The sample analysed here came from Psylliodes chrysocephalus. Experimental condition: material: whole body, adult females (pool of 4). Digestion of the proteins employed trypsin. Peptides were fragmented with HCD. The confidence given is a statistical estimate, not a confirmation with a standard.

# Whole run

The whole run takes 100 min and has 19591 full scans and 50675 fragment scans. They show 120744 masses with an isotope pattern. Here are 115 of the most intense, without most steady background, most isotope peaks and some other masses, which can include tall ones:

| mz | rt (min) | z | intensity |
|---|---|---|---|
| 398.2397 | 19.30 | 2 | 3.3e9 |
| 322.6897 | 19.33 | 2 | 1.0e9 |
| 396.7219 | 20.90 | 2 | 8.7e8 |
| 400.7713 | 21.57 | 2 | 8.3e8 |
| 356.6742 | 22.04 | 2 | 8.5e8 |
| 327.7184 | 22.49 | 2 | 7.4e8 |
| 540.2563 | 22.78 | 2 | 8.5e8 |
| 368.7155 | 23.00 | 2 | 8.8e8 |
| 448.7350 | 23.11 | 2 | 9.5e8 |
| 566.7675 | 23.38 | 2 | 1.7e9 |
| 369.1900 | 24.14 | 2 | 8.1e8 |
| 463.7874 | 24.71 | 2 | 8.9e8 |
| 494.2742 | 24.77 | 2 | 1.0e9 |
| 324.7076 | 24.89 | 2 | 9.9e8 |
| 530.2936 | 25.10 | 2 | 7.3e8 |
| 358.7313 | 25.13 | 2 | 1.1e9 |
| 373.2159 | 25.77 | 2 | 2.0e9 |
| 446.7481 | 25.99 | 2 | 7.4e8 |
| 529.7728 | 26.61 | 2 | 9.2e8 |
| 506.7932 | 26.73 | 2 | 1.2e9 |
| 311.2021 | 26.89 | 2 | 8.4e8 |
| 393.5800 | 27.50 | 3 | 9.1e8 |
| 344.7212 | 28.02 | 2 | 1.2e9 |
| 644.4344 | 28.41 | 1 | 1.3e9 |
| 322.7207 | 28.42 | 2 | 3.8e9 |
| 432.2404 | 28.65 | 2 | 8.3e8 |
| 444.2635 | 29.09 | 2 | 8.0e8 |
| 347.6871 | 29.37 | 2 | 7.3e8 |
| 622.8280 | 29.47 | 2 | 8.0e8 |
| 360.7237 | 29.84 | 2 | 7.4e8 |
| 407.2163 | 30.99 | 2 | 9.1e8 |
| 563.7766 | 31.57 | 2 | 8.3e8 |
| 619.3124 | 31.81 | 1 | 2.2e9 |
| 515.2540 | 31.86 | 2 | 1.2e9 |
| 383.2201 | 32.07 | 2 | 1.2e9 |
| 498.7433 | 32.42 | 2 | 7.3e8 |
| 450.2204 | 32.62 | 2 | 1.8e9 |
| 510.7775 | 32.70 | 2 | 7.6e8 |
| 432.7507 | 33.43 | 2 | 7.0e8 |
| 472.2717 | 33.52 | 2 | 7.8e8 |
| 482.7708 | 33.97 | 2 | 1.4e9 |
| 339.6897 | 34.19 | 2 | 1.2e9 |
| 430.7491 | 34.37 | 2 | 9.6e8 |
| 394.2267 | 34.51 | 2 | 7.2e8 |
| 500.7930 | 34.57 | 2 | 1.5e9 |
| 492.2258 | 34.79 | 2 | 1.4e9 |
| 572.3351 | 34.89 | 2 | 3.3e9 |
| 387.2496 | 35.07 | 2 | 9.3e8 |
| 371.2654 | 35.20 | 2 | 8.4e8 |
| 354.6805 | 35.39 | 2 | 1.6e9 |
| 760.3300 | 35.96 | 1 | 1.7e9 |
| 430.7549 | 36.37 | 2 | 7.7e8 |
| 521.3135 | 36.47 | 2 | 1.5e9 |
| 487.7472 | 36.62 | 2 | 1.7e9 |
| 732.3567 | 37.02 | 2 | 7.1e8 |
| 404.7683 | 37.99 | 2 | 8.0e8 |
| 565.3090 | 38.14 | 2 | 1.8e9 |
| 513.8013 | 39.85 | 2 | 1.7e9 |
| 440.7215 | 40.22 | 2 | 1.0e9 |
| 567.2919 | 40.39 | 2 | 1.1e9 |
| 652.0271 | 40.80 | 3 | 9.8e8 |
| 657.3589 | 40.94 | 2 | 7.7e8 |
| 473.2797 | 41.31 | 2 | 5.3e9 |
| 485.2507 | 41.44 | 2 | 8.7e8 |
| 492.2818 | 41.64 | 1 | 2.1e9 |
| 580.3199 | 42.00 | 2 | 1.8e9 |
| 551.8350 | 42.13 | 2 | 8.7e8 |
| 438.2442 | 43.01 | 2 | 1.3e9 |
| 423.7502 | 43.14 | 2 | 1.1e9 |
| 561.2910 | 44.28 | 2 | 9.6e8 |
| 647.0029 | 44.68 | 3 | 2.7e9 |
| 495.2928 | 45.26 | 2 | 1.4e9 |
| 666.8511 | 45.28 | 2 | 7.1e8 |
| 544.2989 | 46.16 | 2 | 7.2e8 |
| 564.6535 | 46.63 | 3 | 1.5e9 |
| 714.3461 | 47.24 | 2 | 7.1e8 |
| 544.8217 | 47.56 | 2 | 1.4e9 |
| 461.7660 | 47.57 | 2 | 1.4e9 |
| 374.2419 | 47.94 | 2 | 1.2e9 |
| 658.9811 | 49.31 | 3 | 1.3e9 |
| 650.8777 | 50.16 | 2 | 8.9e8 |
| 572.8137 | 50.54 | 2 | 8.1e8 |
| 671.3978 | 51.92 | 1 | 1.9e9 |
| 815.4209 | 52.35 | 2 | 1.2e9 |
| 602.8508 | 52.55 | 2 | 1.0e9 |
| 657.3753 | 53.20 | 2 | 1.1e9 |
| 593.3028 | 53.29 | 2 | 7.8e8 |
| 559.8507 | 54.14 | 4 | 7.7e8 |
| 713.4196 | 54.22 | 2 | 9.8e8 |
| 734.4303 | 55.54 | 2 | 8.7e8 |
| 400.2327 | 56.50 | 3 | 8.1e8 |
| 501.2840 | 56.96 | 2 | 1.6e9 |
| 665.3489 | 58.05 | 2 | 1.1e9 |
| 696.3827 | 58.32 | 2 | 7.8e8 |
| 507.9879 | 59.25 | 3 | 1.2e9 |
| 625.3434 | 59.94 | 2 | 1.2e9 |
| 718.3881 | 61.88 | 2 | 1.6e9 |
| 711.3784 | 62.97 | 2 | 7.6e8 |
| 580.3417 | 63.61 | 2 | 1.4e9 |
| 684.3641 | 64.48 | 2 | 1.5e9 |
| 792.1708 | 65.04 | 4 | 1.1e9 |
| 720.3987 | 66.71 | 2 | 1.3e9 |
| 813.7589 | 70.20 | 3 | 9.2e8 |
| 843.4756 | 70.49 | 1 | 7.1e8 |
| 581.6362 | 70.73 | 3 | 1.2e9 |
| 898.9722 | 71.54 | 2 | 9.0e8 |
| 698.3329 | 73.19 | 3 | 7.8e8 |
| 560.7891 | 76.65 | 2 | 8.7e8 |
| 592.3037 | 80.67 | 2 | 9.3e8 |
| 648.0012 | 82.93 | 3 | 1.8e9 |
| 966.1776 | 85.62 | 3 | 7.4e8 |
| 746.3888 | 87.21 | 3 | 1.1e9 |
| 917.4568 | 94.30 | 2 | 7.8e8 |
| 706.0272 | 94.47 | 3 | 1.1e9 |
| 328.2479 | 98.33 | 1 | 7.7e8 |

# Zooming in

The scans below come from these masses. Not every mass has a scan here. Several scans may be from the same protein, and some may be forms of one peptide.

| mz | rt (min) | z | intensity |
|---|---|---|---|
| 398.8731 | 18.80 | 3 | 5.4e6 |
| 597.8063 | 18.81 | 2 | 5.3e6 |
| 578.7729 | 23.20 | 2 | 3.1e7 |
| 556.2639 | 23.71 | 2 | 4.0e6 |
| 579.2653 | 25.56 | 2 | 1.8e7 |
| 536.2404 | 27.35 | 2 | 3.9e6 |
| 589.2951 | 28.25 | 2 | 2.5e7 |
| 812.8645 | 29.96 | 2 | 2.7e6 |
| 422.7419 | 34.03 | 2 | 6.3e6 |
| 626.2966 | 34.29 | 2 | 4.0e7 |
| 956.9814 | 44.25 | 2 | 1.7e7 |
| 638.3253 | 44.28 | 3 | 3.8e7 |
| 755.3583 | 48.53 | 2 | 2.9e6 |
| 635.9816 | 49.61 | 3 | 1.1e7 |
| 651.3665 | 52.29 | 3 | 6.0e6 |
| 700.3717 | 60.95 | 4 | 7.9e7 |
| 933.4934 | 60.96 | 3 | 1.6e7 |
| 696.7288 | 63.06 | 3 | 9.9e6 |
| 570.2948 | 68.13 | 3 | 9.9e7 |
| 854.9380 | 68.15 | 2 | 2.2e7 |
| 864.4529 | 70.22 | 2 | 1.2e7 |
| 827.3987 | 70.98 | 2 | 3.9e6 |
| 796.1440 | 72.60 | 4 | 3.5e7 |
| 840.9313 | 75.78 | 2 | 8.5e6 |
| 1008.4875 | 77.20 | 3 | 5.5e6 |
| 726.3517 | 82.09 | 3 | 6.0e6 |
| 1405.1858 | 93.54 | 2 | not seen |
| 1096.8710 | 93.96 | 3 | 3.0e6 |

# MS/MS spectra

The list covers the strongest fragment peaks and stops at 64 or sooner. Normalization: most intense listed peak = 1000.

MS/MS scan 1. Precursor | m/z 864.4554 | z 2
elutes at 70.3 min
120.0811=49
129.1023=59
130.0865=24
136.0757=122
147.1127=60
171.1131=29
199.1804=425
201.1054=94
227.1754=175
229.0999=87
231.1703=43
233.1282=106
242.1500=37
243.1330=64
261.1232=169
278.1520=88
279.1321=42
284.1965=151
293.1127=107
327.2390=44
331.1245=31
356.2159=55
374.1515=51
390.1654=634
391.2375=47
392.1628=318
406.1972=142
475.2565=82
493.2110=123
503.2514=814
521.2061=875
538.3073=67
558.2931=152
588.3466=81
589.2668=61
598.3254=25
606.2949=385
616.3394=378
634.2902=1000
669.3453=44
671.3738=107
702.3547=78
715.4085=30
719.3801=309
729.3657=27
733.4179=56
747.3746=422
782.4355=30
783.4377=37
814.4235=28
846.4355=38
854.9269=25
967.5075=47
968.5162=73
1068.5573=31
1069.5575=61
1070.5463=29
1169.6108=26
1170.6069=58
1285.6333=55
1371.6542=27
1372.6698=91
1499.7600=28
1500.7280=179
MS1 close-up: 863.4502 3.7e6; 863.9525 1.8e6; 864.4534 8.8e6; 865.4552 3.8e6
Rank 1: IIGASDTTGQLMFLMK selected as M+2
Match confidence: confident
Other contenders: nothing close
Protein: Heterochromatin protein 1 (PSYICH_LOCUS5745, A0A9P0GBQ3)
What each peak is: a2 (199.18); b2 (227.18); y2-NH3 (261.12); b3 (284.20); y2 (278.15); y8+i (968.52); y4 (538.31); y9+i (1069.56); y1 (147.11); y1-H2O (129.10); y10+i (1170.61); imm(F) (120.08); y3 (391.24); y8 (967.51); y5 (669.35); y6+i (783.44); y9 (1068.56); y6 (782.44); y12 (1371.65); y10 (1169.61); prec-NH3(2+) (854.93); y1-NH3 (130.09)

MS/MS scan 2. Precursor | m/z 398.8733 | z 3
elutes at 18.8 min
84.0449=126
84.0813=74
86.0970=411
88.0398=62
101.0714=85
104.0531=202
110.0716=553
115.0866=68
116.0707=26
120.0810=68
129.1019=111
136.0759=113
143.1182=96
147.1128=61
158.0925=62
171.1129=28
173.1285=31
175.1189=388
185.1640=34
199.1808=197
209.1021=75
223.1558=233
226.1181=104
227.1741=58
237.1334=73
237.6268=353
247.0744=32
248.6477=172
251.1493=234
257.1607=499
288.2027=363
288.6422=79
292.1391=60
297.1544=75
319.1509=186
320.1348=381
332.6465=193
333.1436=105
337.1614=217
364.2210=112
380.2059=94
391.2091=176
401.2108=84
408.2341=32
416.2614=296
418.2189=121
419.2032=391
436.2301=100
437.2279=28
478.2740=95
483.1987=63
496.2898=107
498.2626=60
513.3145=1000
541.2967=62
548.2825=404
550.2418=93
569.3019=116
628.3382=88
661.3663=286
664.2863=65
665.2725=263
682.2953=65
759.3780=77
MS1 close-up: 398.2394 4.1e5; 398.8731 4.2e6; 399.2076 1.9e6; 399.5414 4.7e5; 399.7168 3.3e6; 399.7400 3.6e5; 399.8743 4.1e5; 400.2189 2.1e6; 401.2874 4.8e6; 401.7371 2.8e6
Rank 1: QAHVMDPQLR
Match confidence: confident
Other contenders: nothing close
Protein: Fatty acid synthase (PSYICH_LOCUS15116, A0A9P0DBQ1)
What each peak is: y4 (513.31); imm(H) (110.07); y4(2+) (257.16); imm(L/I) (86.10); b4-NH3 (419.20); y1 (175.12); b3-NH3 (320.13); y2 (288.20); y3 (416.26); b6-NH3 (665.27); b3 (337.16); imm(M) (104.05); b6-H2O(2+) (332.65); b3-H2O (319.15); y4-NH3(2+) (248.65); imm(Q-NH3) (84.04); b4-H2O (418.22); y4-NH3 (496.29); int(PQ) (226.12); b4 (436.23); b5-NH3 (550.24); y5 (628.34); a1 (101.07); y6 (759.38); int(AH) (209.10); int(HV) (237.13); b6 (682.30); b6-H2O (664.29); int(HVMD) (483.20); imm(D) (88.04); y1-NH3 (158.09); y8(2+) (498.26); a4 (408.23); int(MD) (247.07)

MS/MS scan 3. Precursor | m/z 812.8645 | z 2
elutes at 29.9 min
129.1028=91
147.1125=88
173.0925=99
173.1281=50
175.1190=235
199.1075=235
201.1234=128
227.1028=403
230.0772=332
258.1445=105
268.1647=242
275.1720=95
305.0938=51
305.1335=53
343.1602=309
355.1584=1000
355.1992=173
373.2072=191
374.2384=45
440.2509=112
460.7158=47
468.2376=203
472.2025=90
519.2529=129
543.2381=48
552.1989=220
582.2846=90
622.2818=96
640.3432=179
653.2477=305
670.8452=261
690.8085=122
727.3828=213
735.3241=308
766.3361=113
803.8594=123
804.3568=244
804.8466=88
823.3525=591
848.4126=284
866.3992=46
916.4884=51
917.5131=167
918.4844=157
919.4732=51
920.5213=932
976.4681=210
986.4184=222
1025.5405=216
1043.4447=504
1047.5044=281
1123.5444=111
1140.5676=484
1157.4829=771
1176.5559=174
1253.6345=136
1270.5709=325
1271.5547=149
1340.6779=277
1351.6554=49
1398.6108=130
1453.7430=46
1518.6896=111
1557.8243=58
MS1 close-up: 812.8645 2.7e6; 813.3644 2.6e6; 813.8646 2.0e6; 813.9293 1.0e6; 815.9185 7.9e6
Rank 1: PEQINGYGLTGC[Carbamidomethyl]C[Carbamidomethyl]R
Match confidence: confident
Other contenders: nothing close
Protein: Fatty acid synthase (PSYICH_LOCUS15116, A0A9P0DBQ1)
What each peak is: b3 (355.16); y10 (1157.48); y7 (823.35); y9 (1043.44); b2 (227.10); y11 (1270.57); y5 (653.25); prec-NH3(2+) (804.36); a2 (199.11); y1 (175.12); y8 (986.42); y4 (552.20); b4 (468.24); y12 (1398.61); prec-H2O(2+) (803.86); y12-H2O(2+) (690.81); y6 (766.34); a4 (440.25); b6-NH3 (622.28); b5 (582.28)

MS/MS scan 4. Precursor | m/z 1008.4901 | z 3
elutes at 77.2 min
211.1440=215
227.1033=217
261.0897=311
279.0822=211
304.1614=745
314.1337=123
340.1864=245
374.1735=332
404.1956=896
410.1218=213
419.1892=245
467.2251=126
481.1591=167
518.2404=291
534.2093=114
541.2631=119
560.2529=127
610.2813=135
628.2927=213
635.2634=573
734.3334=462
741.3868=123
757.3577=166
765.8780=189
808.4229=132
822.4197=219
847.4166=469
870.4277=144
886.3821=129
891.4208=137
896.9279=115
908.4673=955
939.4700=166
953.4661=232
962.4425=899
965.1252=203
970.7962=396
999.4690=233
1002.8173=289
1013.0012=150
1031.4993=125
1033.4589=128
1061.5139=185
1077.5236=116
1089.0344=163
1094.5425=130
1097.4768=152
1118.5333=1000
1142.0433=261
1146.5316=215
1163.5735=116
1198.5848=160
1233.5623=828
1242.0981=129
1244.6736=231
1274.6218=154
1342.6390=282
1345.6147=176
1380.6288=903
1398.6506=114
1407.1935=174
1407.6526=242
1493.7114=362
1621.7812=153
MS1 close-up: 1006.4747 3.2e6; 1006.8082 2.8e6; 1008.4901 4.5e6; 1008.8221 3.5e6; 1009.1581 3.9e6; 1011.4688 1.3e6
Rank 1: LPESNSIEEFKQQLFDGVDLVTDDER
Match confidence: fairly confident
Other contenders: PLESNSIEEFKQQLFDGVDLVTDDER (doubtful)
The order of two neighbouring residues is in doubt.
Protein: Fatty acid synthase (PSYICH_LOCUS15116, A0A9P0DBQ1)
What each peak is, assuming the first: y10 (1118.53); y12 (1380.63); y8 (962.44); y11 (1233.56); y2 (304.16); y5 (635.26); y7 (847.42); y6 (734.33); y25(3+) (970.80); y13 (1493.71); prec-NH3(3+) (1002.82); y23(2+) (1342.64); y19(2+) (1142.04); y3 (419.19); b3 (340.19); b9 (999.47); b16(2+) (953.47); b14(2+) (822.42); int(PE) (227.10); b2 (211.14); b10 (1146.53); b6 (628.29); b13(2+) (765.88); y9 (1061.51); b13-NH3(2+) (757.36); y16(2+) (939.47); b19(2+) (1089.03); y20(2+) (1198.58); b11 (1274.62); y14 (1621.78); y17(2+) (1013.00); b8 (870.43); b6-H2O (610.28); y21(2+) (1242.10); int(PES) (314.13); b7 (741.39); b5 (541.26); y18(2+) (1077.52); y24-NH3(2+) (1398.65); y4 (534.21)

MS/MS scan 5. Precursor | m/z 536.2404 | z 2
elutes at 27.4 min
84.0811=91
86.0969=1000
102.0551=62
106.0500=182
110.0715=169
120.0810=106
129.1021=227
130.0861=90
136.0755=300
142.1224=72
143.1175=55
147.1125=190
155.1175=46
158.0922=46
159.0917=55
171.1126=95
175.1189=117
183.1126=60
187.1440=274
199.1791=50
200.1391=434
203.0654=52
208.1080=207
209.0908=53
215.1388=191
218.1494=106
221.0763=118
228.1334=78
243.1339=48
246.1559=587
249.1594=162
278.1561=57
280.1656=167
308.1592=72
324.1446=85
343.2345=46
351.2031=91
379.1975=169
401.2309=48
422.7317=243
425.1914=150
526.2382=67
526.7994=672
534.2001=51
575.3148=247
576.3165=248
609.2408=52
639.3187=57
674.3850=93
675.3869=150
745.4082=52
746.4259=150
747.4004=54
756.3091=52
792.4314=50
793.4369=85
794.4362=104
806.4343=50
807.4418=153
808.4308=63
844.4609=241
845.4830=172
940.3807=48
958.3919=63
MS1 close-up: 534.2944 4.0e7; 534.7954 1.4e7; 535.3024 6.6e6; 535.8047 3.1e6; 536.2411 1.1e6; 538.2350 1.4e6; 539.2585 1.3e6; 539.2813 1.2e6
Rank 1: ITWHTPDDS
Match confidence: confident
Other contenders: nothing close
Protein: Heterochromatin protein 1 (PSYICH_LOCUS5745, A0A9P0GBQ3)
What each peak is: imm(L/I) (86.10); a2 (187.14); b2 (215.14); y1 (106.05); imm(H) (110.07); int(TWH) (425.19); y2 (221.08); int(TWHT) (526.24); y8 (958.39); b5 (639.32); imm(W) (159.09); y2-H2O (203.07); y5 (534.20); y8-H2O (940.38)

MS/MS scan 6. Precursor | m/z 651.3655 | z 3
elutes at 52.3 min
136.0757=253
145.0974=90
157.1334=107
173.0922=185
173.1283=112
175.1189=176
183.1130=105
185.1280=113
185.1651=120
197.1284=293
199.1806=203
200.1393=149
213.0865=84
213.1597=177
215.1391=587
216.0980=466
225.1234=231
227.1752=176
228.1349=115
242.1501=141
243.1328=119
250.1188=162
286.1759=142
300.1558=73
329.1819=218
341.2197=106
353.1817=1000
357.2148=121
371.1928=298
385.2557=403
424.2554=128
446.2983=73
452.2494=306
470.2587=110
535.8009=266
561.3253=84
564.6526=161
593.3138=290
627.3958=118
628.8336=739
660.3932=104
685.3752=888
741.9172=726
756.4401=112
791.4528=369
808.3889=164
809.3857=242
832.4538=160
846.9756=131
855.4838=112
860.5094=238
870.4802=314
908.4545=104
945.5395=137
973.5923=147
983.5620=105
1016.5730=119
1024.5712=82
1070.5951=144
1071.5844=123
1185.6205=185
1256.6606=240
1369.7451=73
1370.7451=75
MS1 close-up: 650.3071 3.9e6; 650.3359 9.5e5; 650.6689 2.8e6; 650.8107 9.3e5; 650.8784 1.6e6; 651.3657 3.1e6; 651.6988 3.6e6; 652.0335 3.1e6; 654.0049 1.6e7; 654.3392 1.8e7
Rank 1: ELQVLLADSLNENKPLR
Match confidence: confident
Other contenders: nothing close
Protein: W2 domain-containing protein (PSYICH_LOCUS12774, A0A9P0DA29)
What each peak is: b3-H2O (353.18); y12(2+) (685.38); y11(2+) (628.83); y13(2+) (741.92); a2 (215.14); y3 (385.26); y14(2+) (791.45); y7 (870.48); b4-H2O (452.25); b3 (371.19); y10(2+) (593.31); y9(2+) (535.80); y11 (1256.66); b2-H2O (225.12); int(LL-CO) (199.18); y10 (1185.62); int(VL) (213.16); y1 (175.12); int(LL) (227.18); int(QV-CO) (200.14); y9 (1070.60); int(LQ) (242.15); y15-NH3(2+) (846.98); int(VL-CO) (185.17); b2 (243.13); y5 (627.40); int(QV) (228.13); int(LA) (185.13); y15(2+) (855.48); y6 (756.44); b4 (470.26); int(LA-CO) (157.13); int(LQV) (341.22); y8 (983.56); y12+i (1370.75); y12 (1369.75); int(LAD) (300.16)

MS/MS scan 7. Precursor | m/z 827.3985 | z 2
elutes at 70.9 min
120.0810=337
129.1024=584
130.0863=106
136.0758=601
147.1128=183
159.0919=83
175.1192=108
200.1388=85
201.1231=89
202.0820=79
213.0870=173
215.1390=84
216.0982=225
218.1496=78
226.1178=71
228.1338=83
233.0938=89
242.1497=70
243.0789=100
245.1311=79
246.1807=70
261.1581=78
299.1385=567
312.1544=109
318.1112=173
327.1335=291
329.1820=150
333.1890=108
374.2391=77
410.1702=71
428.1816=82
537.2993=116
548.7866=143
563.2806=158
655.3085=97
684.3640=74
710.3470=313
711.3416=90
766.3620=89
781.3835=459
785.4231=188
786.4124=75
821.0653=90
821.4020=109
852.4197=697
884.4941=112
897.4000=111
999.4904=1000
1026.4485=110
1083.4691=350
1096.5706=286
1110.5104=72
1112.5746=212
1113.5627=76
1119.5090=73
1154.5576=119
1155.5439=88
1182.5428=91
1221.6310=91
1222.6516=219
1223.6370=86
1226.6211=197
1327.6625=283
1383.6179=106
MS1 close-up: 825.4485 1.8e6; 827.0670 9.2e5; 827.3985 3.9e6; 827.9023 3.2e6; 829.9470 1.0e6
Rank 1: YYTNLFAAFTESAR
Match confidence: confident
Other contenders: nothing close
Protein: W2 domain-containing protein (PSYICH_LOCUS12774, A0A9P0DA29)
What each peak is: y9 (999.49); y8 (852.42); imm(Y) (136.08); a2 (299.14); y7 (781.38); imm(F) (120.08); y6 (710.35); b2 (327.13); y12 (1327.66); int(TN) (216.10); y10 (1112.57); y11 (1226.62); y5 (563.28); int(TNL) (329.18); y1 (175.12); y3 (333.19); b5 (655.31); int(NL-CO) (200.14); int(NL) (228.13); b3 (428.18); int(LF) (261.16); b3-H2O (410.17)

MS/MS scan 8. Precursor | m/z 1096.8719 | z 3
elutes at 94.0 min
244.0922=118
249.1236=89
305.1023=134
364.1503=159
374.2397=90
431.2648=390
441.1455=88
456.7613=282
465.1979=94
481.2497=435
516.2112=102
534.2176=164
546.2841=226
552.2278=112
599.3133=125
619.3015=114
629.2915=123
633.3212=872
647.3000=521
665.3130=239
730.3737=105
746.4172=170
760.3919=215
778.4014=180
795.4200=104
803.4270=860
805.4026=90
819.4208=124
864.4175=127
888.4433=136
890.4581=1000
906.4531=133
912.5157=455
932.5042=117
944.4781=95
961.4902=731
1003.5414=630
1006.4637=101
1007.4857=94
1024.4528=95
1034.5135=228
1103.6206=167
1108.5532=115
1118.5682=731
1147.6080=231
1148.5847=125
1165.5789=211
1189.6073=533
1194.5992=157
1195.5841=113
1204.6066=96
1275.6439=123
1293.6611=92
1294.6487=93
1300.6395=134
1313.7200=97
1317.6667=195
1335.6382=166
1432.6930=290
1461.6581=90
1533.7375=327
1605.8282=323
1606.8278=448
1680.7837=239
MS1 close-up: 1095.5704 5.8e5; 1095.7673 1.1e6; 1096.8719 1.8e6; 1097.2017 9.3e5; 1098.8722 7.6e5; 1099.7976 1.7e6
Rank 1: TDFTSILQQLGATTMFTN[Deamidated]QADLSGISDGGGLK
Match confidence: fairly confident
Other contenders: nothing close
Protein: Serpin domain-containing protein (PSYICH_LOCUS15020, A0A9P0GGI6)
What each peak is: y10 (890.46); y7 (633.32); y9 (803.43); y12 (1118.57); y11 (1003.54); y13 (1189.61); b6-H2O (647.30); y5 (431.26); y16 (1533.74); y15 (1432.69); b6 (665.31); b10 (1147.61); b9 (1034.51); y6 (546.28); b7-H2O (760.39); y14 (1317.67); b7 (778.40); b5-H2O (534.22); b3 (364.15); b8-H2O (888.44); y14-NH3 (1300.64); b8 (906.45); b12 (1275.64); int(N[Deamidated]Q) (244.09); b5 (552.23); b11 (1204.61); y20(2+) (1007.49); b4 (465.20); y4 (374.24); int(FT) (249.12)

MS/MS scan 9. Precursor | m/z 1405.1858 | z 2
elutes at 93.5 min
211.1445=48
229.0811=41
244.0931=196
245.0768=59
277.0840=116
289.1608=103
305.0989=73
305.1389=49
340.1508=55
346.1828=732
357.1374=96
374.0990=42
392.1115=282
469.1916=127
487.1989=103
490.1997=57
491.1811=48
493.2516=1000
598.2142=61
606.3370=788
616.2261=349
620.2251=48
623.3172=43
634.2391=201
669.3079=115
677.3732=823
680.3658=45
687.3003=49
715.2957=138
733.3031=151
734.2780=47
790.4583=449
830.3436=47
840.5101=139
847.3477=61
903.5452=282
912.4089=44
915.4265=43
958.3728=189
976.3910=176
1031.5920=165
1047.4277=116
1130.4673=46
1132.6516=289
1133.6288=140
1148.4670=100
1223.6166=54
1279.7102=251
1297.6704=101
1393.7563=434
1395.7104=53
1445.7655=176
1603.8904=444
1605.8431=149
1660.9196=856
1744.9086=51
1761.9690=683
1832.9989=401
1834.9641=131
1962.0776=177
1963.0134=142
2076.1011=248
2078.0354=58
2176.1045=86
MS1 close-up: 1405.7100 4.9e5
Rank 1: unassigned

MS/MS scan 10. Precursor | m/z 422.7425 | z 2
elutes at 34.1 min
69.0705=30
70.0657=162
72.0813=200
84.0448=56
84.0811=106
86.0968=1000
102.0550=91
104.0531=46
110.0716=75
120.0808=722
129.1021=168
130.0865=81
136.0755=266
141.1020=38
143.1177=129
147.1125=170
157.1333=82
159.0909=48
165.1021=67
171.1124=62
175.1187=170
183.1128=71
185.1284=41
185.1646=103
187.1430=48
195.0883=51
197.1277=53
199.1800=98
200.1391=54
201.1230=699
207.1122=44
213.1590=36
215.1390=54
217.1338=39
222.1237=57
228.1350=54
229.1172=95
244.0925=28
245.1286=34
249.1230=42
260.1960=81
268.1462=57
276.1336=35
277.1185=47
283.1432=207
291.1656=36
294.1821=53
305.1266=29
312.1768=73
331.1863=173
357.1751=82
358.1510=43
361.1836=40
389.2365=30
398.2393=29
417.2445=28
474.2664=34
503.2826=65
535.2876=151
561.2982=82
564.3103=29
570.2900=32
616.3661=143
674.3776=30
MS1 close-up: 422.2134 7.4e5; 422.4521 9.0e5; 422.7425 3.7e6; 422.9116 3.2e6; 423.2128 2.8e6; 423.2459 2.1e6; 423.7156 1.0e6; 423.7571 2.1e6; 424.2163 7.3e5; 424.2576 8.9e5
Rank 1: DIINEIK
Match confidence: fairly confident
Other contenders: nothing close
Protein: W2 domain-containing protein (PSYICH_LOCUS12774, A0A9P0DA29)
What each peak is: imm(L/I) (86.10); a2 (201.12); y1 (147.11); y1-H2O (129.10); y5 (616.37); imm(K-NH3) (84.08); b2 (229.12); imm(E) (102.06); int(INE) (357.18); y2 (260.20); y1-NH3 (130.09); y4 (503.28); imm(E-H2O) (84.04); y3 (389.24)

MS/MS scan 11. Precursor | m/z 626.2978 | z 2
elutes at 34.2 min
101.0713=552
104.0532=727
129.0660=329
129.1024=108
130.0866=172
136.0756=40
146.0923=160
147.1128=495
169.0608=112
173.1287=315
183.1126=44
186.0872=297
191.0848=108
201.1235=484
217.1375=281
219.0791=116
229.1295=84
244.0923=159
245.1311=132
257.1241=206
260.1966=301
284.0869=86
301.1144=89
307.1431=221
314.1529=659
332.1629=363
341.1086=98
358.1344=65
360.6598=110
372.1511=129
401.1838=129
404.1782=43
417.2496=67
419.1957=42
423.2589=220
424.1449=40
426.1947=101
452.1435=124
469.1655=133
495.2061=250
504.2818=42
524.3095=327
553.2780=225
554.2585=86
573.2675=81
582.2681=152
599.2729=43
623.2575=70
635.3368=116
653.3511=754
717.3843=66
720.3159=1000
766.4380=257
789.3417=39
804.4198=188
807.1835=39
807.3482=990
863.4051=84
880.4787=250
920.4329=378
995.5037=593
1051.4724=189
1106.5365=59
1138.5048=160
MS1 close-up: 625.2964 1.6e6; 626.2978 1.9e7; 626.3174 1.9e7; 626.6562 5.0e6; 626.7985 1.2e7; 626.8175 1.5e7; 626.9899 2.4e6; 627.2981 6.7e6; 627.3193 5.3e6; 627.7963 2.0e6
Rank 1: LSMLSPQGMC[Carbamidomethyl]K
Match confidence: confident
Other contenders: nothing close
Protein: Fatty acid synthase (PSYICH_LOCUS15116, A0A9P0DBQ1)
What each peak is: y6 (720.32); y7 (807.35); imm(M) (104.05); b3-H2O (314.15); imm(Q) (101.07); y1 (147.11); b2 (201.12); y8 (920.43); b3 (332.16); a2 (173.13); int(QG) (186.09); int(ML-CO) (217.14); y4 (495.21); y2 (307.14); y9 (1051.47); y1-NH3 (130.09); y10 (1138.50); int(ML) (245.13); int(SM) (219.08); y6(2+) (360.66); int(SM-CO) (191.08); y1-H2O (129.10); y5 (623.26); b2-H2O (183.11); y7(2+) (404.18); int(SMLS) (419.20); y7-H2O (789.34)
Another precursor seems to contribute: AGQDNIETYLK (2+), giving b2 (129.07); b3 (257.12); y2 (260.20); b4 (372.15); y3 (423.26); y4 (524.31); y5 (653.35); y6 (766.44); y7 (880.48); y8 (995.50)

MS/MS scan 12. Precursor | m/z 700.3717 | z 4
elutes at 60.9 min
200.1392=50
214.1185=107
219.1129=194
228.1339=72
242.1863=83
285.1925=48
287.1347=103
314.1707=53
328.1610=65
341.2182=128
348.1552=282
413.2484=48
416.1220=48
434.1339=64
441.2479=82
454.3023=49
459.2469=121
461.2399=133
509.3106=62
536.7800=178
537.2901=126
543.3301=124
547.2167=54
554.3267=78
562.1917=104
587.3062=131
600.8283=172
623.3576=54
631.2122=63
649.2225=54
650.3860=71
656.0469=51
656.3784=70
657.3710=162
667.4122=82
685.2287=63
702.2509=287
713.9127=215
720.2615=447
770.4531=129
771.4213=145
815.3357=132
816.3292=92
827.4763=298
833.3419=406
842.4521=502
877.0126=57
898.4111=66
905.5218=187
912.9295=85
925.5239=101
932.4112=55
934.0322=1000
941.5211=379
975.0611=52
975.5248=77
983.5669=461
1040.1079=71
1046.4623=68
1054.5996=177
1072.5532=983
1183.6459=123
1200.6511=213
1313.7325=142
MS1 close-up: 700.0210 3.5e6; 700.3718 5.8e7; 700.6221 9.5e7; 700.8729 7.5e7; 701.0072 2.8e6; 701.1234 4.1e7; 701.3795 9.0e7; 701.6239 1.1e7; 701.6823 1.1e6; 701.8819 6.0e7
Rank 1: TGQC[Carbamidomethyl]DSAIVGGVNLLLKPTSSLQFHR
Match confidence: confident
Other contenders: nothing close
Protein: Fatty acid synthase (PSYICH_LOCUS15116, A0A9P0DBQ1)
What each peak is: y17(2+) (934.03); y9 (1072.55); y18(2+) (983.57); b7 (720.26); b8 (833.34); y14(2+) (827.48); b7-H2O (702.25); y12(2+) (713.91); y10 (1200.65); y16(2+) (905.52); y9(2+) (536.78); y10(2+) (600.83); y11(2+) (657.37); y11 (1313.73); b8-H2O (815.34); y4 (587.31); y13(2+) (770.45); int(NLL) (341.22); y3 (459.25); int(VN) (214.12); b5 (562.19); b3 (287.13); y17-NH3(2+) (925.52); int(LK) (242.19); int(NL) (228.13); y19(2+) (1040.11); y18(3+)+i (656.38); b11 (1046.46); int(GGVN) (328.16); int(C[Carbamidomethyl]DSA) (434.13); b6-H2O (631.21); y15(2+) (877.01); b9 (932.41); b6 (649.22); y18-NH3(2+) (975.06); y18(3+) (656.05); int(NL-CO) (200.14); int(NLLL) (454.30)

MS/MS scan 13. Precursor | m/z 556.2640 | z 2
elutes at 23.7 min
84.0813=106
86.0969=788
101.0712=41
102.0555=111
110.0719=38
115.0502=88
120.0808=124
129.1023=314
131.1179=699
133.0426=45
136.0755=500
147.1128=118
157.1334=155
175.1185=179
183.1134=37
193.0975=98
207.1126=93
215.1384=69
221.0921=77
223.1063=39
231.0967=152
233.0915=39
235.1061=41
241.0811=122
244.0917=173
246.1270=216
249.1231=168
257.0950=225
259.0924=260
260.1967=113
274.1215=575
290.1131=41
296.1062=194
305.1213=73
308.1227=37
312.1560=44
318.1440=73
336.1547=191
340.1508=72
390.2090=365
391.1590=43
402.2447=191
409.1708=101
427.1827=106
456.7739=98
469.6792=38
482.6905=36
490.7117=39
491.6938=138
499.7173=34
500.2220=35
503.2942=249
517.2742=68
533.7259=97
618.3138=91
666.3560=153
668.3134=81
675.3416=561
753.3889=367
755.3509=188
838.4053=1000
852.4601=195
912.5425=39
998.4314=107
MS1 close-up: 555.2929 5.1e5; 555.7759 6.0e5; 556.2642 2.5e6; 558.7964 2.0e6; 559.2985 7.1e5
Rank 1: LC[Carbamidomethyl]YGTDLNR
Match confidence: confident
Other contenders: nothing close
Protein: Peptidase M14 domain-containing protein (PSYICH_LOCUS1914, A0A9P0CJT9)
What each peak is: y7 (838.41); imm(L/I) (86.10); b2 (274.12); y6 (675.34); imm(Y) (136.08); a2 (246.13); y3 (402.24); y1 (175.12); y8 (998.43); y5 (618.31); y4 (517.27); imm(C(cam)) (133.04); y8-H2O(2+) (490.71); y8(2+)+i (500.22); y8(2+) (499.72)

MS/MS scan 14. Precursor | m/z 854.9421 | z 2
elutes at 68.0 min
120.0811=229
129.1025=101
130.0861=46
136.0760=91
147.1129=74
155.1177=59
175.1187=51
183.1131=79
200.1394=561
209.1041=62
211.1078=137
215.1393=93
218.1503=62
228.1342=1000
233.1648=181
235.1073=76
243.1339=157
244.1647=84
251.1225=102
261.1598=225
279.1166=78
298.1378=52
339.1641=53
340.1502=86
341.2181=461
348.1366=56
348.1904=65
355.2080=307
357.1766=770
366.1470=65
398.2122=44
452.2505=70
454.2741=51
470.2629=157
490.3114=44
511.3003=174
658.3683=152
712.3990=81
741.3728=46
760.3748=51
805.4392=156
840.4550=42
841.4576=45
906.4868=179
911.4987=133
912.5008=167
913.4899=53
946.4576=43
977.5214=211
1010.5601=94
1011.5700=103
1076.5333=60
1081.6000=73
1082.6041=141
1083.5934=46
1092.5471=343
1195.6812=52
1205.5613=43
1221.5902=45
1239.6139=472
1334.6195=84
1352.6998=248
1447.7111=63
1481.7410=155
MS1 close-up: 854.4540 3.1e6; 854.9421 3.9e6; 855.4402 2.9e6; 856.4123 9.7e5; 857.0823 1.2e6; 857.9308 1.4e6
Rank 1: NLELFDATFFGVHAK
Match confidence: confident
Other contenders: nothing close
Protein: Fatty acid synthase (PSYICH_LOCUS15116, A0A9P0DBQ1)
What each peak is: b2 (228.13); b3 (357.18); a2 (200.14); y11 (1239.61); y10 (1092.55); y3 (355.21); y12 (1352.70); imm(F) (120.08); int(LF) (261.16); y9 (977.52); int(LF-CO) (233.16); y8 (906.49); y5 (511.30); int(LE) (243.13); b4 (470.26); y7 (805.44); y13 (1481.74); y6 (658.37); b2-NH3 (211.11); y1-H2O (129.10); int(LE-CO) (215.14); b3-NH3 (340.15); y1 (147.11); b4-H2O (452.25); y2 (218.15); int(HA) (209.10); b3-H2O (339.16); y4 (454.27); y13(2+) (741.37); y1-NH3 (130.09)

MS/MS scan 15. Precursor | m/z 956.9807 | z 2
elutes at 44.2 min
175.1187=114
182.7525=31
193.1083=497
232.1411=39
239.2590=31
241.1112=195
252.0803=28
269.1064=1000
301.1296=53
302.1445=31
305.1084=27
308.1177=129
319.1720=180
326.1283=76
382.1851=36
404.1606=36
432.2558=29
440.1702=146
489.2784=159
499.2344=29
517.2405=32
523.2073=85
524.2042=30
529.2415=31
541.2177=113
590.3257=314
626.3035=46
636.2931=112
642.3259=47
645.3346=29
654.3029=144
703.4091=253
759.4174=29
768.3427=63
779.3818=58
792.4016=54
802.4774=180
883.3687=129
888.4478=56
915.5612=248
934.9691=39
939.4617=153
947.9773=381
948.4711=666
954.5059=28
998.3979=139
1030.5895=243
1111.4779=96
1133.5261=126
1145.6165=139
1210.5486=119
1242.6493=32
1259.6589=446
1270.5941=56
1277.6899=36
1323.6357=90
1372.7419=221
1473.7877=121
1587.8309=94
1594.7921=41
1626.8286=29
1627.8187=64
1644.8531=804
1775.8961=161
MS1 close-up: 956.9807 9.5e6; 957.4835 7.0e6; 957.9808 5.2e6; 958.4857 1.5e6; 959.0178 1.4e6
Rank 1: HMGNTINDDIVITGISGR
Match confidence: confident
Other contenders: nothing close
Protein: Fatty acid synthase (PSYICH_LOCUS15116, A0A9P0DBQ1)
What each peak is: b2 (269.11); y16 (1644.85); prec-NH3(2+) (948.47); y12 (1259.66); prec-H2O(2+) (947.98); y6 (590.33); y7 (703.41); y9 (915.56); y10 (1030.59); y13 (1372.74); a2 (241.11); y8 (802.48); y3 (319.17); y17 (1775.90); y5 (489.28); b4 (440.17); b6 (654.30); b9 (998.40); y11 (1145.62); b8 (883.37); b3-H2O (308.12); y14 (1473.79); b11 (1210.55); y1 (175.12); b5 (541.22); b6-H2O (636.29); b10 (1111.48); y15 (1587.83); b12 (1323.64); b5-H2O (523.21); b3 (326.13); y16-NH3 (1627.82); b7 (768.34); y17(2+) (888.45); a6 (626.30); b15 (1594.79); y2 (232.14); int(MGNT) (404.16); y3-NH3 (302.14); y4 (432.26); y16-H2O (1626.83)

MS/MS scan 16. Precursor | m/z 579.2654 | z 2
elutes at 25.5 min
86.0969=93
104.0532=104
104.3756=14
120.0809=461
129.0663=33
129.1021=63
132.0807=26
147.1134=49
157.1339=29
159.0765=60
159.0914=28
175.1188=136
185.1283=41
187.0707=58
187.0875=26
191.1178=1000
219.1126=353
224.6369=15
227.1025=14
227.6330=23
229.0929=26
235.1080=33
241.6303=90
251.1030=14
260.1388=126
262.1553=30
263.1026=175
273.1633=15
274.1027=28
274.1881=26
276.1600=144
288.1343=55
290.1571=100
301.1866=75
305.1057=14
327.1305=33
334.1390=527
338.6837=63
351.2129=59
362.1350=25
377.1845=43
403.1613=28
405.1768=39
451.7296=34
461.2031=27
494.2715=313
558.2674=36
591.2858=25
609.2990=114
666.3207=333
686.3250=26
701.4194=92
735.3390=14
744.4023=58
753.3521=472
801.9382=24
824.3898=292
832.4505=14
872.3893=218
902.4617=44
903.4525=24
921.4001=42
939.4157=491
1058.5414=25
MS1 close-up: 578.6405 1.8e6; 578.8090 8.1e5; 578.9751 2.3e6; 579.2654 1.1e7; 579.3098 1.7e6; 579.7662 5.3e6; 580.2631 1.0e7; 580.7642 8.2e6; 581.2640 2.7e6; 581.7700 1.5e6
Rank 1: AFDASGN[Deamidated]GYVR
Match confidence: confident
Other contenders: nothing close
Protein: Fatty acid synthase (PSYICH_LOCUS15116, A0A9P0DBQ1)
What each peak is: a2 (191.12); b3 (334.14); y9 (939.42); y7 (753.35); imm(F) (120.08); b2 (219.11); y6 (666.32); y4 (494.27); y8 (824.39); int(FD) (263.10); y1 (175.12); y5 (609.30); int(AS) (159.08); int(DA) (187.07); a4 (377.18); y9-H2O (921.40); b4 (405.18); int(FD-CO) (235.11); int(DAS) (274.10); y9-H2O(2+) (461.20); y2 (274.19); y7-H2O (735.34)

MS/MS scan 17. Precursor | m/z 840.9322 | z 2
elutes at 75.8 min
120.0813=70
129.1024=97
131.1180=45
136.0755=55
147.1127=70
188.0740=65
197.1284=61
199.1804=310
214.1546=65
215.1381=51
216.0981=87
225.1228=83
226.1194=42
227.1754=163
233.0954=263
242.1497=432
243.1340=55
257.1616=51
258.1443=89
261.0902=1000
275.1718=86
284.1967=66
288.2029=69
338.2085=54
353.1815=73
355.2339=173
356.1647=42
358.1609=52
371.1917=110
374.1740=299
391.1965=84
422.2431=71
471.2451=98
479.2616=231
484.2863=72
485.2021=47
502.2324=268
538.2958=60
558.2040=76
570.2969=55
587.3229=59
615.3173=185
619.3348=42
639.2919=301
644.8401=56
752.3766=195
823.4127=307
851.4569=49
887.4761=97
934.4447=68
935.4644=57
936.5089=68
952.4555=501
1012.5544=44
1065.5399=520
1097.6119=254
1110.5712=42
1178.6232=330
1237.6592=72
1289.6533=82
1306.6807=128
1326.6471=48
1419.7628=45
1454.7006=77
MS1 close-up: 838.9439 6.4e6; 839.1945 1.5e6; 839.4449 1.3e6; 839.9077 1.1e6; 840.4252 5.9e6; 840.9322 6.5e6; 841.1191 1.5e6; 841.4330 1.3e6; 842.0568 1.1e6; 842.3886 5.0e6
Rank 1: MEIQLIEALC[Carbamidomethyl]GFQK selected as M+1
Match confidence: fairly confident
Other contenders: nothing close
Protein: DnaJ homolog subfamily A member 1 (PSYICH_LOCUS5665, A0A9P0CVB0)
What each peak is: b2 (261.09); y9 (1065.54); y8 (952.46); int(IQ) (242.15); y10 (1178.62); int(LI-CO) (199.18); y7 (823.41); y5 (639.29); b3 (374.17); b4 (502.23); a2 (233.10); y4 (479.26); y6 (752.38); b5 (615.32); int(IQL) (355.23); int(LI) (227.18); y11 (1306.68); int(EIQ) (371.19); y1-H2O (129.10); y2-NH3 (258.14); y2 (275.17); int(EI-H2O) (225.12); y11-NH3 (1289.65); int(EIQ-H2O) (353.18); y3 (422.24); y1 (147.11); imm(F) (120.08); y8-H2O (934.44); int(IQ-CO) (214.15); a5 (587.32); y11-H2O(2+) (644.84); int(EI) (243.13); y2-H2O (257.16); int(EI-CO) (215.14); b4-NH3 (485.20); y12 (1419.76); b3-H2O (356.16)

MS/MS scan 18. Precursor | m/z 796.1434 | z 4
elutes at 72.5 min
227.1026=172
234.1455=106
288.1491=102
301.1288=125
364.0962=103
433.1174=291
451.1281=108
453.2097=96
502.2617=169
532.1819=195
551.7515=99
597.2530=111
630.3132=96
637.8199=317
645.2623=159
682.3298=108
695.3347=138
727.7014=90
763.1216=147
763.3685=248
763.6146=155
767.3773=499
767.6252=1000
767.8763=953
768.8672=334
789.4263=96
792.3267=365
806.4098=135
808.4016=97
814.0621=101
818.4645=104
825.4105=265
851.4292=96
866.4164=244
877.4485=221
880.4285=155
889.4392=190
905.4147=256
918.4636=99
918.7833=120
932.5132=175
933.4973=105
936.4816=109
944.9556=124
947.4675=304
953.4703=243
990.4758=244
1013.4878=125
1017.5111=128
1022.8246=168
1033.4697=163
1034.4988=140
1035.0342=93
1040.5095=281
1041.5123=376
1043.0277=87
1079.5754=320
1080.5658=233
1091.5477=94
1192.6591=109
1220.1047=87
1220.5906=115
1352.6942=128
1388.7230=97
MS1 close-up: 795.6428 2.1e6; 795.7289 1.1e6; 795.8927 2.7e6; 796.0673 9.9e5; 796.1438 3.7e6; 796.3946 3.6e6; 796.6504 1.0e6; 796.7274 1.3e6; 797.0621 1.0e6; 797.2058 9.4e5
Rank 1: LPESNSIEEFKQQLFDGVDLVTDDERR selected as M+2
Match confidence: fairly confident
Other contenders: LPESN[Deamidated]SIEEFKQQLFDGVDLVTDDERR selected as M+1 (doubtful)
A deamidated peptide is hard to tell from a heavier isotope of the unmodified one.
Protein: Fatty acid synthase (PSYICH_LOCUS15116, A0A9P0DBQ1)
What each peak is, assuming the first: y26(4+)+i (767.63); y26(4+)+2i (767.88); y26(4+) (767.38); y13(2+) (768.87); b11(2+) (637.82); y24(3+) (947.47); y14(2+) (825.41); y25(3+) (990.48); b16(2+) (953.47); y15(2+) (889.44); y8(2+) (502.26); y26(3+) (1022.82); y22(3+) (880.43); y12(2+) (695.33); y17(2+) (1017.51); b16-NH3(2+) (944.96); y4(2+) (288.15); y23(3+) (918.46); y21(3+) (851.43); y18(3+) (727.70); y20(2+) (1220.10)

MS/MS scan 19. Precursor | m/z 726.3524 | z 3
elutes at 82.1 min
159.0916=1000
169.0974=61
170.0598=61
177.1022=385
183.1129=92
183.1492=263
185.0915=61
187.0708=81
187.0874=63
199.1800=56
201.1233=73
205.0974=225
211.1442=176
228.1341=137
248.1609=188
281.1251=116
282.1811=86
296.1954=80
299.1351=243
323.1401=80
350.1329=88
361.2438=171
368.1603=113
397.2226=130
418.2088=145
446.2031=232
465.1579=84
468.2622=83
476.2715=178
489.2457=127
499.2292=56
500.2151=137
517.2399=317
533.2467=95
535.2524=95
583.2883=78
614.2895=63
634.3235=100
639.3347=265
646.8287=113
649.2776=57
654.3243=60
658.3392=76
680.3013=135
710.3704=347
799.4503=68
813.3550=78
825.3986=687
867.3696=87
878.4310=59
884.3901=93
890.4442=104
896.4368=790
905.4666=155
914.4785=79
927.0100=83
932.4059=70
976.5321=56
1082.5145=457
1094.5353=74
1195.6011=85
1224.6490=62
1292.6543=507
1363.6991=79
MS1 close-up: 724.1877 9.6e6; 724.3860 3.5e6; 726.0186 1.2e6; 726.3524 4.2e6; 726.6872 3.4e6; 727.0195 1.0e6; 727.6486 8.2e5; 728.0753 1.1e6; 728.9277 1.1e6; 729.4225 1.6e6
Rank 1: unknown

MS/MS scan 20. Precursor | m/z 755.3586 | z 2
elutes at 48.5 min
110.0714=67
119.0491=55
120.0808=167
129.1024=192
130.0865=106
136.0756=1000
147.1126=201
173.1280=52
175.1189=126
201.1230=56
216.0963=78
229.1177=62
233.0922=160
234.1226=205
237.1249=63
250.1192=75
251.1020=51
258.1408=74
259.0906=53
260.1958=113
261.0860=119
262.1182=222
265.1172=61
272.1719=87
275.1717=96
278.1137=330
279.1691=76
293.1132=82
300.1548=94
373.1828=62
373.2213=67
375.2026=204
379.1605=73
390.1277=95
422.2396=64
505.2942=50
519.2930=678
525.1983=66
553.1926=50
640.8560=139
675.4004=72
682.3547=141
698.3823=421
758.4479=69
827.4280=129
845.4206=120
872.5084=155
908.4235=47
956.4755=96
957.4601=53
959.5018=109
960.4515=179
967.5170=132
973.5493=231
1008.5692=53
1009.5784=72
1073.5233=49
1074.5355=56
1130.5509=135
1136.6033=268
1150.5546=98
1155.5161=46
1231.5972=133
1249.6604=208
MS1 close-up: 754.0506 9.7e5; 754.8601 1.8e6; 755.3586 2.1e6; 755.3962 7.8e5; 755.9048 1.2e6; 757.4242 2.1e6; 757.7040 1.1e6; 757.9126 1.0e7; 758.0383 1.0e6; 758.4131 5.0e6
Rank 1: YNTGLDYYPFQK selected as M+1
Match confidence: confident
Other contenders: nothing close
Protein: Small ribosomal subunit protein bS6m (PSYICH_LOCUS1042, A0A9P0CJS3)
What each peak is: imm(Y) (136.08); y4 (519.29); b2 (278.11); y1 (147.11); y1-H2O (129.10); y7 (960.45); imm(F) (120.08); y5 (682.35); y9 (1130.55); y10 (1231.60); y6 (845.42); b2-NH3 (261.09); y1-NH3 (130.09); y2 (275.17); int(NT) (216.10); a2 (250.12); b3 (379.16); y3 (422.24); int(LD) (229.12); y8+i (1074.54); int(LD-CO) (201.12); y8 (1073.52)

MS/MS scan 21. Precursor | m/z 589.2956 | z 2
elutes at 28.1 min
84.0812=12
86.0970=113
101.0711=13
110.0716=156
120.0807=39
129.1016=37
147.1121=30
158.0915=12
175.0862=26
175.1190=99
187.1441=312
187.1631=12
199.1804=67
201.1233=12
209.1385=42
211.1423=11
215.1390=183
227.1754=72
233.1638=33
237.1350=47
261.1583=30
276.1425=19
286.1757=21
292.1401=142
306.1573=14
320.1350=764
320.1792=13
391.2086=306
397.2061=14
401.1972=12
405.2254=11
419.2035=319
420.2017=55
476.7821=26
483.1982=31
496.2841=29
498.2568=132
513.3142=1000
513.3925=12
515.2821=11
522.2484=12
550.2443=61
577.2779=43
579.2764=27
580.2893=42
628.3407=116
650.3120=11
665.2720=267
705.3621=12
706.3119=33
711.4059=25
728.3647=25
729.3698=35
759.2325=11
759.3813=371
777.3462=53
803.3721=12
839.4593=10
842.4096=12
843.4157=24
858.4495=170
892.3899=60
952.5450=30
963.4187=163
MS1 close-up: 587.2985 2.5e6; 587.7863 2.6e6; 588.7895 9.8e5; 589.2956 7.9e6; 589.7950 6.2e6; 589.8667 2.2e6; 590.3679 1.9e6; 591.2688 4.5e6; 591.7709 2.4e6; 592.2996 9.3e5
Compared with scan 2, the neutral mass is about 17.02 Da lighter. The peaks in common include scan 2's y1, y4, y5, y6 and y8(2+). Shifted by that mass: scan 2's b3 to 320.14, b4 to 419.20, b6 to 665.27.
Rank 1: [Gln->pyro-Glu]-QAHVMDPQLR
Match confidence: confident
Other contenders: nothing close
Protein: Fatty acid synthase (PSYICH_LOCUS15116, A0A9P0DBQ1)
What each peak is: y4 (513.31); b3 (320.14); y6 (759.38); b4 (419.20); a4 (391.21); b6 (665.27); y7 (858.45); imm(H) (110.07); a3 (292.14); y8(2+) (498.26); y5 (628.34); imm(L/I) (86.10); y1 (175.12); b5 (550.24); int(HV) (237.14); int(HV-CO) (209.14); prec-H2O(2+) (580.29); int(HVMD) (483.20); y4-NH3 (496.28); y5-NH3(2+) (306.16); imm(Q) (101.07); y1-NH3 (158.09); a5 (522.25); b4-H2O (401.20)

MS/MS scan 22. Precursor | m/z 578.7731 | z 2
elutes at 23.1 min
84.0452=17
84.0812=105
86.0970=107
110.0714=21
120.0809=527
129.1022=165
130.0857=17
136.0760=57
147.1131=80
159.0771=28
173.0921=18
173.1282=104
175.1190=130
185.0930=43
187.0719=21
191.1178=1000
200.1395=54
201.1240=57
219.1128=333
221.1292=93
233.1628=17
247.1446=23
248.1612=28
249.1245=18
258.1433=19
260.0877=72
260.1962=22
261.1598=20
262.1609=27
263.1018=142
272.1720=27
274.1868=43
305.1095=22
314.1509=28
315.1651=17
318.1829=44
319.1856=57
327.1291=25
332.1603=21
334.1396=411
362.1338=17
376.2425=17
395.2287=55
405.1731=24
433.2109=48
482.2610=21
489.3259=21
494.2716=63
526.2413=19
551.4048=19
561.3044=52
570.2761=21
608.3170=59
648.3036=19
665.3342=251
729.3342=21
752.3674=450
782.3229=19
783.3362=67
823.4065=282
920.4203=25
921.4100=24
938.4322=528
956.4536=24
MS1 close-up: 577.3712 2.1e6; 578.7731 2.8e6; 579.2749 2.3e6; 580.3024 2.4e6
Relative to scan 16, the neutral mass is about 0.98 Da lighter. Recurring here: scan 16's b2, b3, b4, y1, y2 and y4. Moved by the same mass: that scan's y5 to 608.32, y6 to 665.33, y7 to 752.37, y8 to 823.41, y9 to 938.43.
Rank 1: AFDASGNGYVR
Match confidence: confident
Other contenders: nothing close
Protein: Fatty acid synthase (PSYICH_LOCUS15116, A0A9P0DBQ1)
What each peak is: a2 (191.12); y9 (938.43); imm(F) (120.08); y7 (752.37); b3 (334.14); b2 (219.11); y8 (823.41); y6 (665.33); int(FD) (263.10); y1 (175.12); y4 (494.27); y5 (608.32); imm(Y) (136.08); y2 (274.19); int(AS) (159.08); y9-H2O (920.42); b4 (405.17); y9-NH3 (921.41); int(DA) (187.07); y6-NH3 (648.30)

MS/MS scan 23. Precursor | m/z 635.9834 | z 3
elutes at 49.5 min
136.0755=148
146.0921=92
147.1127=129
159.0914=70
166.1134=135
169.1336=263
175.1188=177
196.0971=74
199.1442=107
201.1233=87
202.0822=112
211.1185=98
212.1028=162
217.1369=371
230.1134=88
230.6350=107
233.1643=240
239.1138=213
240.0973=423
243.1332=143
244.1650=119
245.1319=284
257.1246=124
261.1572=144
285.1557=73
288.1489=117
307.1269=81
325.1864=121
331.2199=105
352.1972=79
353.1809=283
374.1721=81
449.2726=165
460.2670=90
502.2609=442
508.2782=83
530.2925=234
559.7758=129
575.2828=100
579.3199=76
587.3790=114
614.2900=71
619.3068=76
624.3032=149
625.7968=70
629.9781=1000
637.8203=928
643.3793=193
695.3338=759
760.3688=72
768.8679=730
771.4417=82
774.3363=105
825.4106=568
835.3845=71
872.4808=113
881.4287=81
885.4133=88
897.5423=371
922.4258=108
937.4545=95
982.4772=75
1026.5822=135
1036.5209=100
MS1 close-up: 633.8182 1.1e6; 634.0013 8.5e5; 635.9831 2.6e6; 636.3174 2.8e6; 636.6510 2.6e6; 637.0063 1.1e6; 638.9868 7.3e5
Rank 1: QQLFDGVDLVTDDERR
Match confidence: confident
Other contenders: nothing close
Protein: Fatty acid synthase (PSYICH_LOCUS15116, A0A9P0DBQ1)
What each peak is: prec-H2O(3+) (629.98); y11(2+) (637.82); y12(2+) (695.33); y13(2+) (768.87); y14(2+) (825.41); y8(2+) (502.26); b2-NH3 (240.10); b3-NH3 (353.18); int(LF-CO) (233.16); b2-H2O (239.11); y1 (175.12); int(LF) (261.16); y2(2+) (166.11); y9(2+) (559.78); b2 (257.12); y4(2+) (288.15); y3(2+) (230.64); y6-NH3 (774.34); y2 (331.22); y3 (460.27); b8-H2O (885.41); int(VT) (201.12); b3-H2O (352.20); b5-H2O (614.29)

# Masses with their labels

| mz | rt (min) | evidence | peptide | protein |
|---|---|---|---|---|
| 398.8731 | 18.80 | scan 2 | QAHVMDPQLR | Fatty acid synthase (A0A9P0DBQ1) |
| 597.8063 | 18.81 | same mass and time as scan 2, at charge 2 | QAHVMDPQLR | Fatty acid synthase (A0A9P0DBQ1) |
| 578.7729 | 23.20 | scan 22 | AFDASGNGYVR | Fatty acid synthase (A0A9P0DBQ1) |
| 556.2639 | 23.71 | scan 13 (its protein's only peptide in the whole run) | LC[Carbamidomethyl]YGTDLNR | Peptidase M14 domain-containing protein (A0A9P0CJT9) (rests on one peptide) |
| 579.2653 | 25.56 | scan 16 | AFDASGN[Deamidated]GYVR | Fatty acid synthase (A0A9P0DBQ1) |
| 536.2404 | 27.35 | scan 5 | ITWHTPDDS | Heterochromatin protein 1 (A0A9P0GBQ3) |
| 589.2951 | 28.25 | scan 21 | [Gln->pyro-Glu]-QAHVMDPQLR | Fatty acid synthase (A0A9P0DBQ1) |
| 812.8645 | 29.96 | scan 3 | PEQINGYGLTGC[Carbamidomethyl]C[Carbamidomethyl]R | Fatty acid synthase (A0A9P0DBQ1) |
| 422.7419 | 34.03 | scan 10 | DIINEIK | W2 domain-containing protein (A0A9P0DA29) |
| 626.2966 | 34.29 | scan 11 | LSMLSPQGMC[Carbamidomethyl]K | Fatty acid synthase (A0A9P0DBQ1) |
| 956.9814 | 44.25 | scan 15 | HMGNTINDDIVITGISGR | Fatty acid synthase (A0A9P0DBQ1) |
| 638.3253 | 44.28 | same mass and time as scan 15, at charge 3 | HMGNTINDDIVITGISGR | Fatty acid synthase (A0A9P0DBQ1) |
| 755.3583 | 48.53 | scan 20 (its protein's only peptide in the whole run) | YNTGLDYYPFQK selected as M+1 | Small ribosomal subunit protein bS6m (A0A9P0CJS3) (rests on one peptide) |
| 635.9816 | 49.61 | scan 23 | QQLFDGVDLVTDDERR | Fatty acid synthase (A0A9P0DBQ1) |
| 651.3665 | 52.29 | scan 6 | ELQVLLADSLNENKPLR | W2 domain-containing protein (A0A9P0DA29) |
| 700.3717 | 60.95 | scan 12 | TGQC[Carbamidomethyl]DSAIVGGVNLLLKPTSSLQFHR | Fatty acid synthase (A0A9P0DBQ1) |
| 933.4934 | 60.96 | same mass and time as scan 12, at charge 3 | TGQC[Carbamidomethyl]DSAIVGGVNLLLKPTSSLQFHR | Fatty acid synthase (A0A9P0DBQ1) |
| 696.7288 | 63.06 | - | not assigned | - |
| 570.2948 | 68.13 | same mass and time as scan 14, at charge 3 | NLELFDATFFGVHAK | Fatty acid synthase (A0A9P0DBQ1) |
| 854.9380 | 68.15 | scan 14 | NLELFDATFFGVHAK | Fatty acid synthase (A0A9P0DBQ1) |
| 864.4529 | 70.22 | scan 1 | IIGASDTTGQLMFLMK selected as M+2 | Heterochromatin protein 1 (A0A9P0GBQ3) |
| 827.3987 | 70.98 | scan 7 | YYTNLFAAFTESAR | W2 domain-containing protein (A0A9P0DA29) |
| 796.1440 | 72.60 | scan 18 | LPESNSIEEFKQQLFDGVDLVTDDERR selected as M+2 | Fatty acid synthase (A0A9P0DBQ1) |
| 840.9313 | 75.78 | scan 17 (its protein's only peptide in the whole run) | MEIQLIEALC[Carbamidomethyl]GFQK selected as M+1 | DnaJ homolog subfamily A member 1 (A0A9P0CVB0) (rests on one peptide) |
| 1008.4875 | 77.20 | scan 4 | LPESNSIEEFKQQLFDGVDLVTDDER | Fatty acid synthase (A0A9P0DBQ1) |
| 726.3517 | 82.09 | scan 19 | not assigned | - |
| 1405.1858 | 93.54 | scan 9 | not assigned | - |
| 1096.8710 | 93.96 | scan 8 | TDFTSILQQLGATTMFTN[Deamidated]QADLSGISDGGGLK | Serpin domain-containing protein (A0A9P0GGI6) |

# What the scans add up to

- Scans 1 and 5: 2 peptides of Heterochromatin protein 1 (PSYICH_LOCUS5745, A0A9P0GBQ3). These scans cover residues 262-277 and 308-316 of its 316 residues.
- Scans 2, 3, 4, 11, 12, 14, 15, 16, 18, 21, 22 and 23: 10 peptides of Fatty acid synthase (PSYICH_LOCUS15116, A0A9P0DBQ1). These scans cover residues 11-55, 72-96, 140-153 and 193-240 of its 2380 residues.
- Scans 6, 7 and 10: 3 peptides of W2 domain-containing protein (PSYICH_LOCUS12774, A0A9P0DA29). These scans cover residues 260-283 and 327-340 of its 422 residues.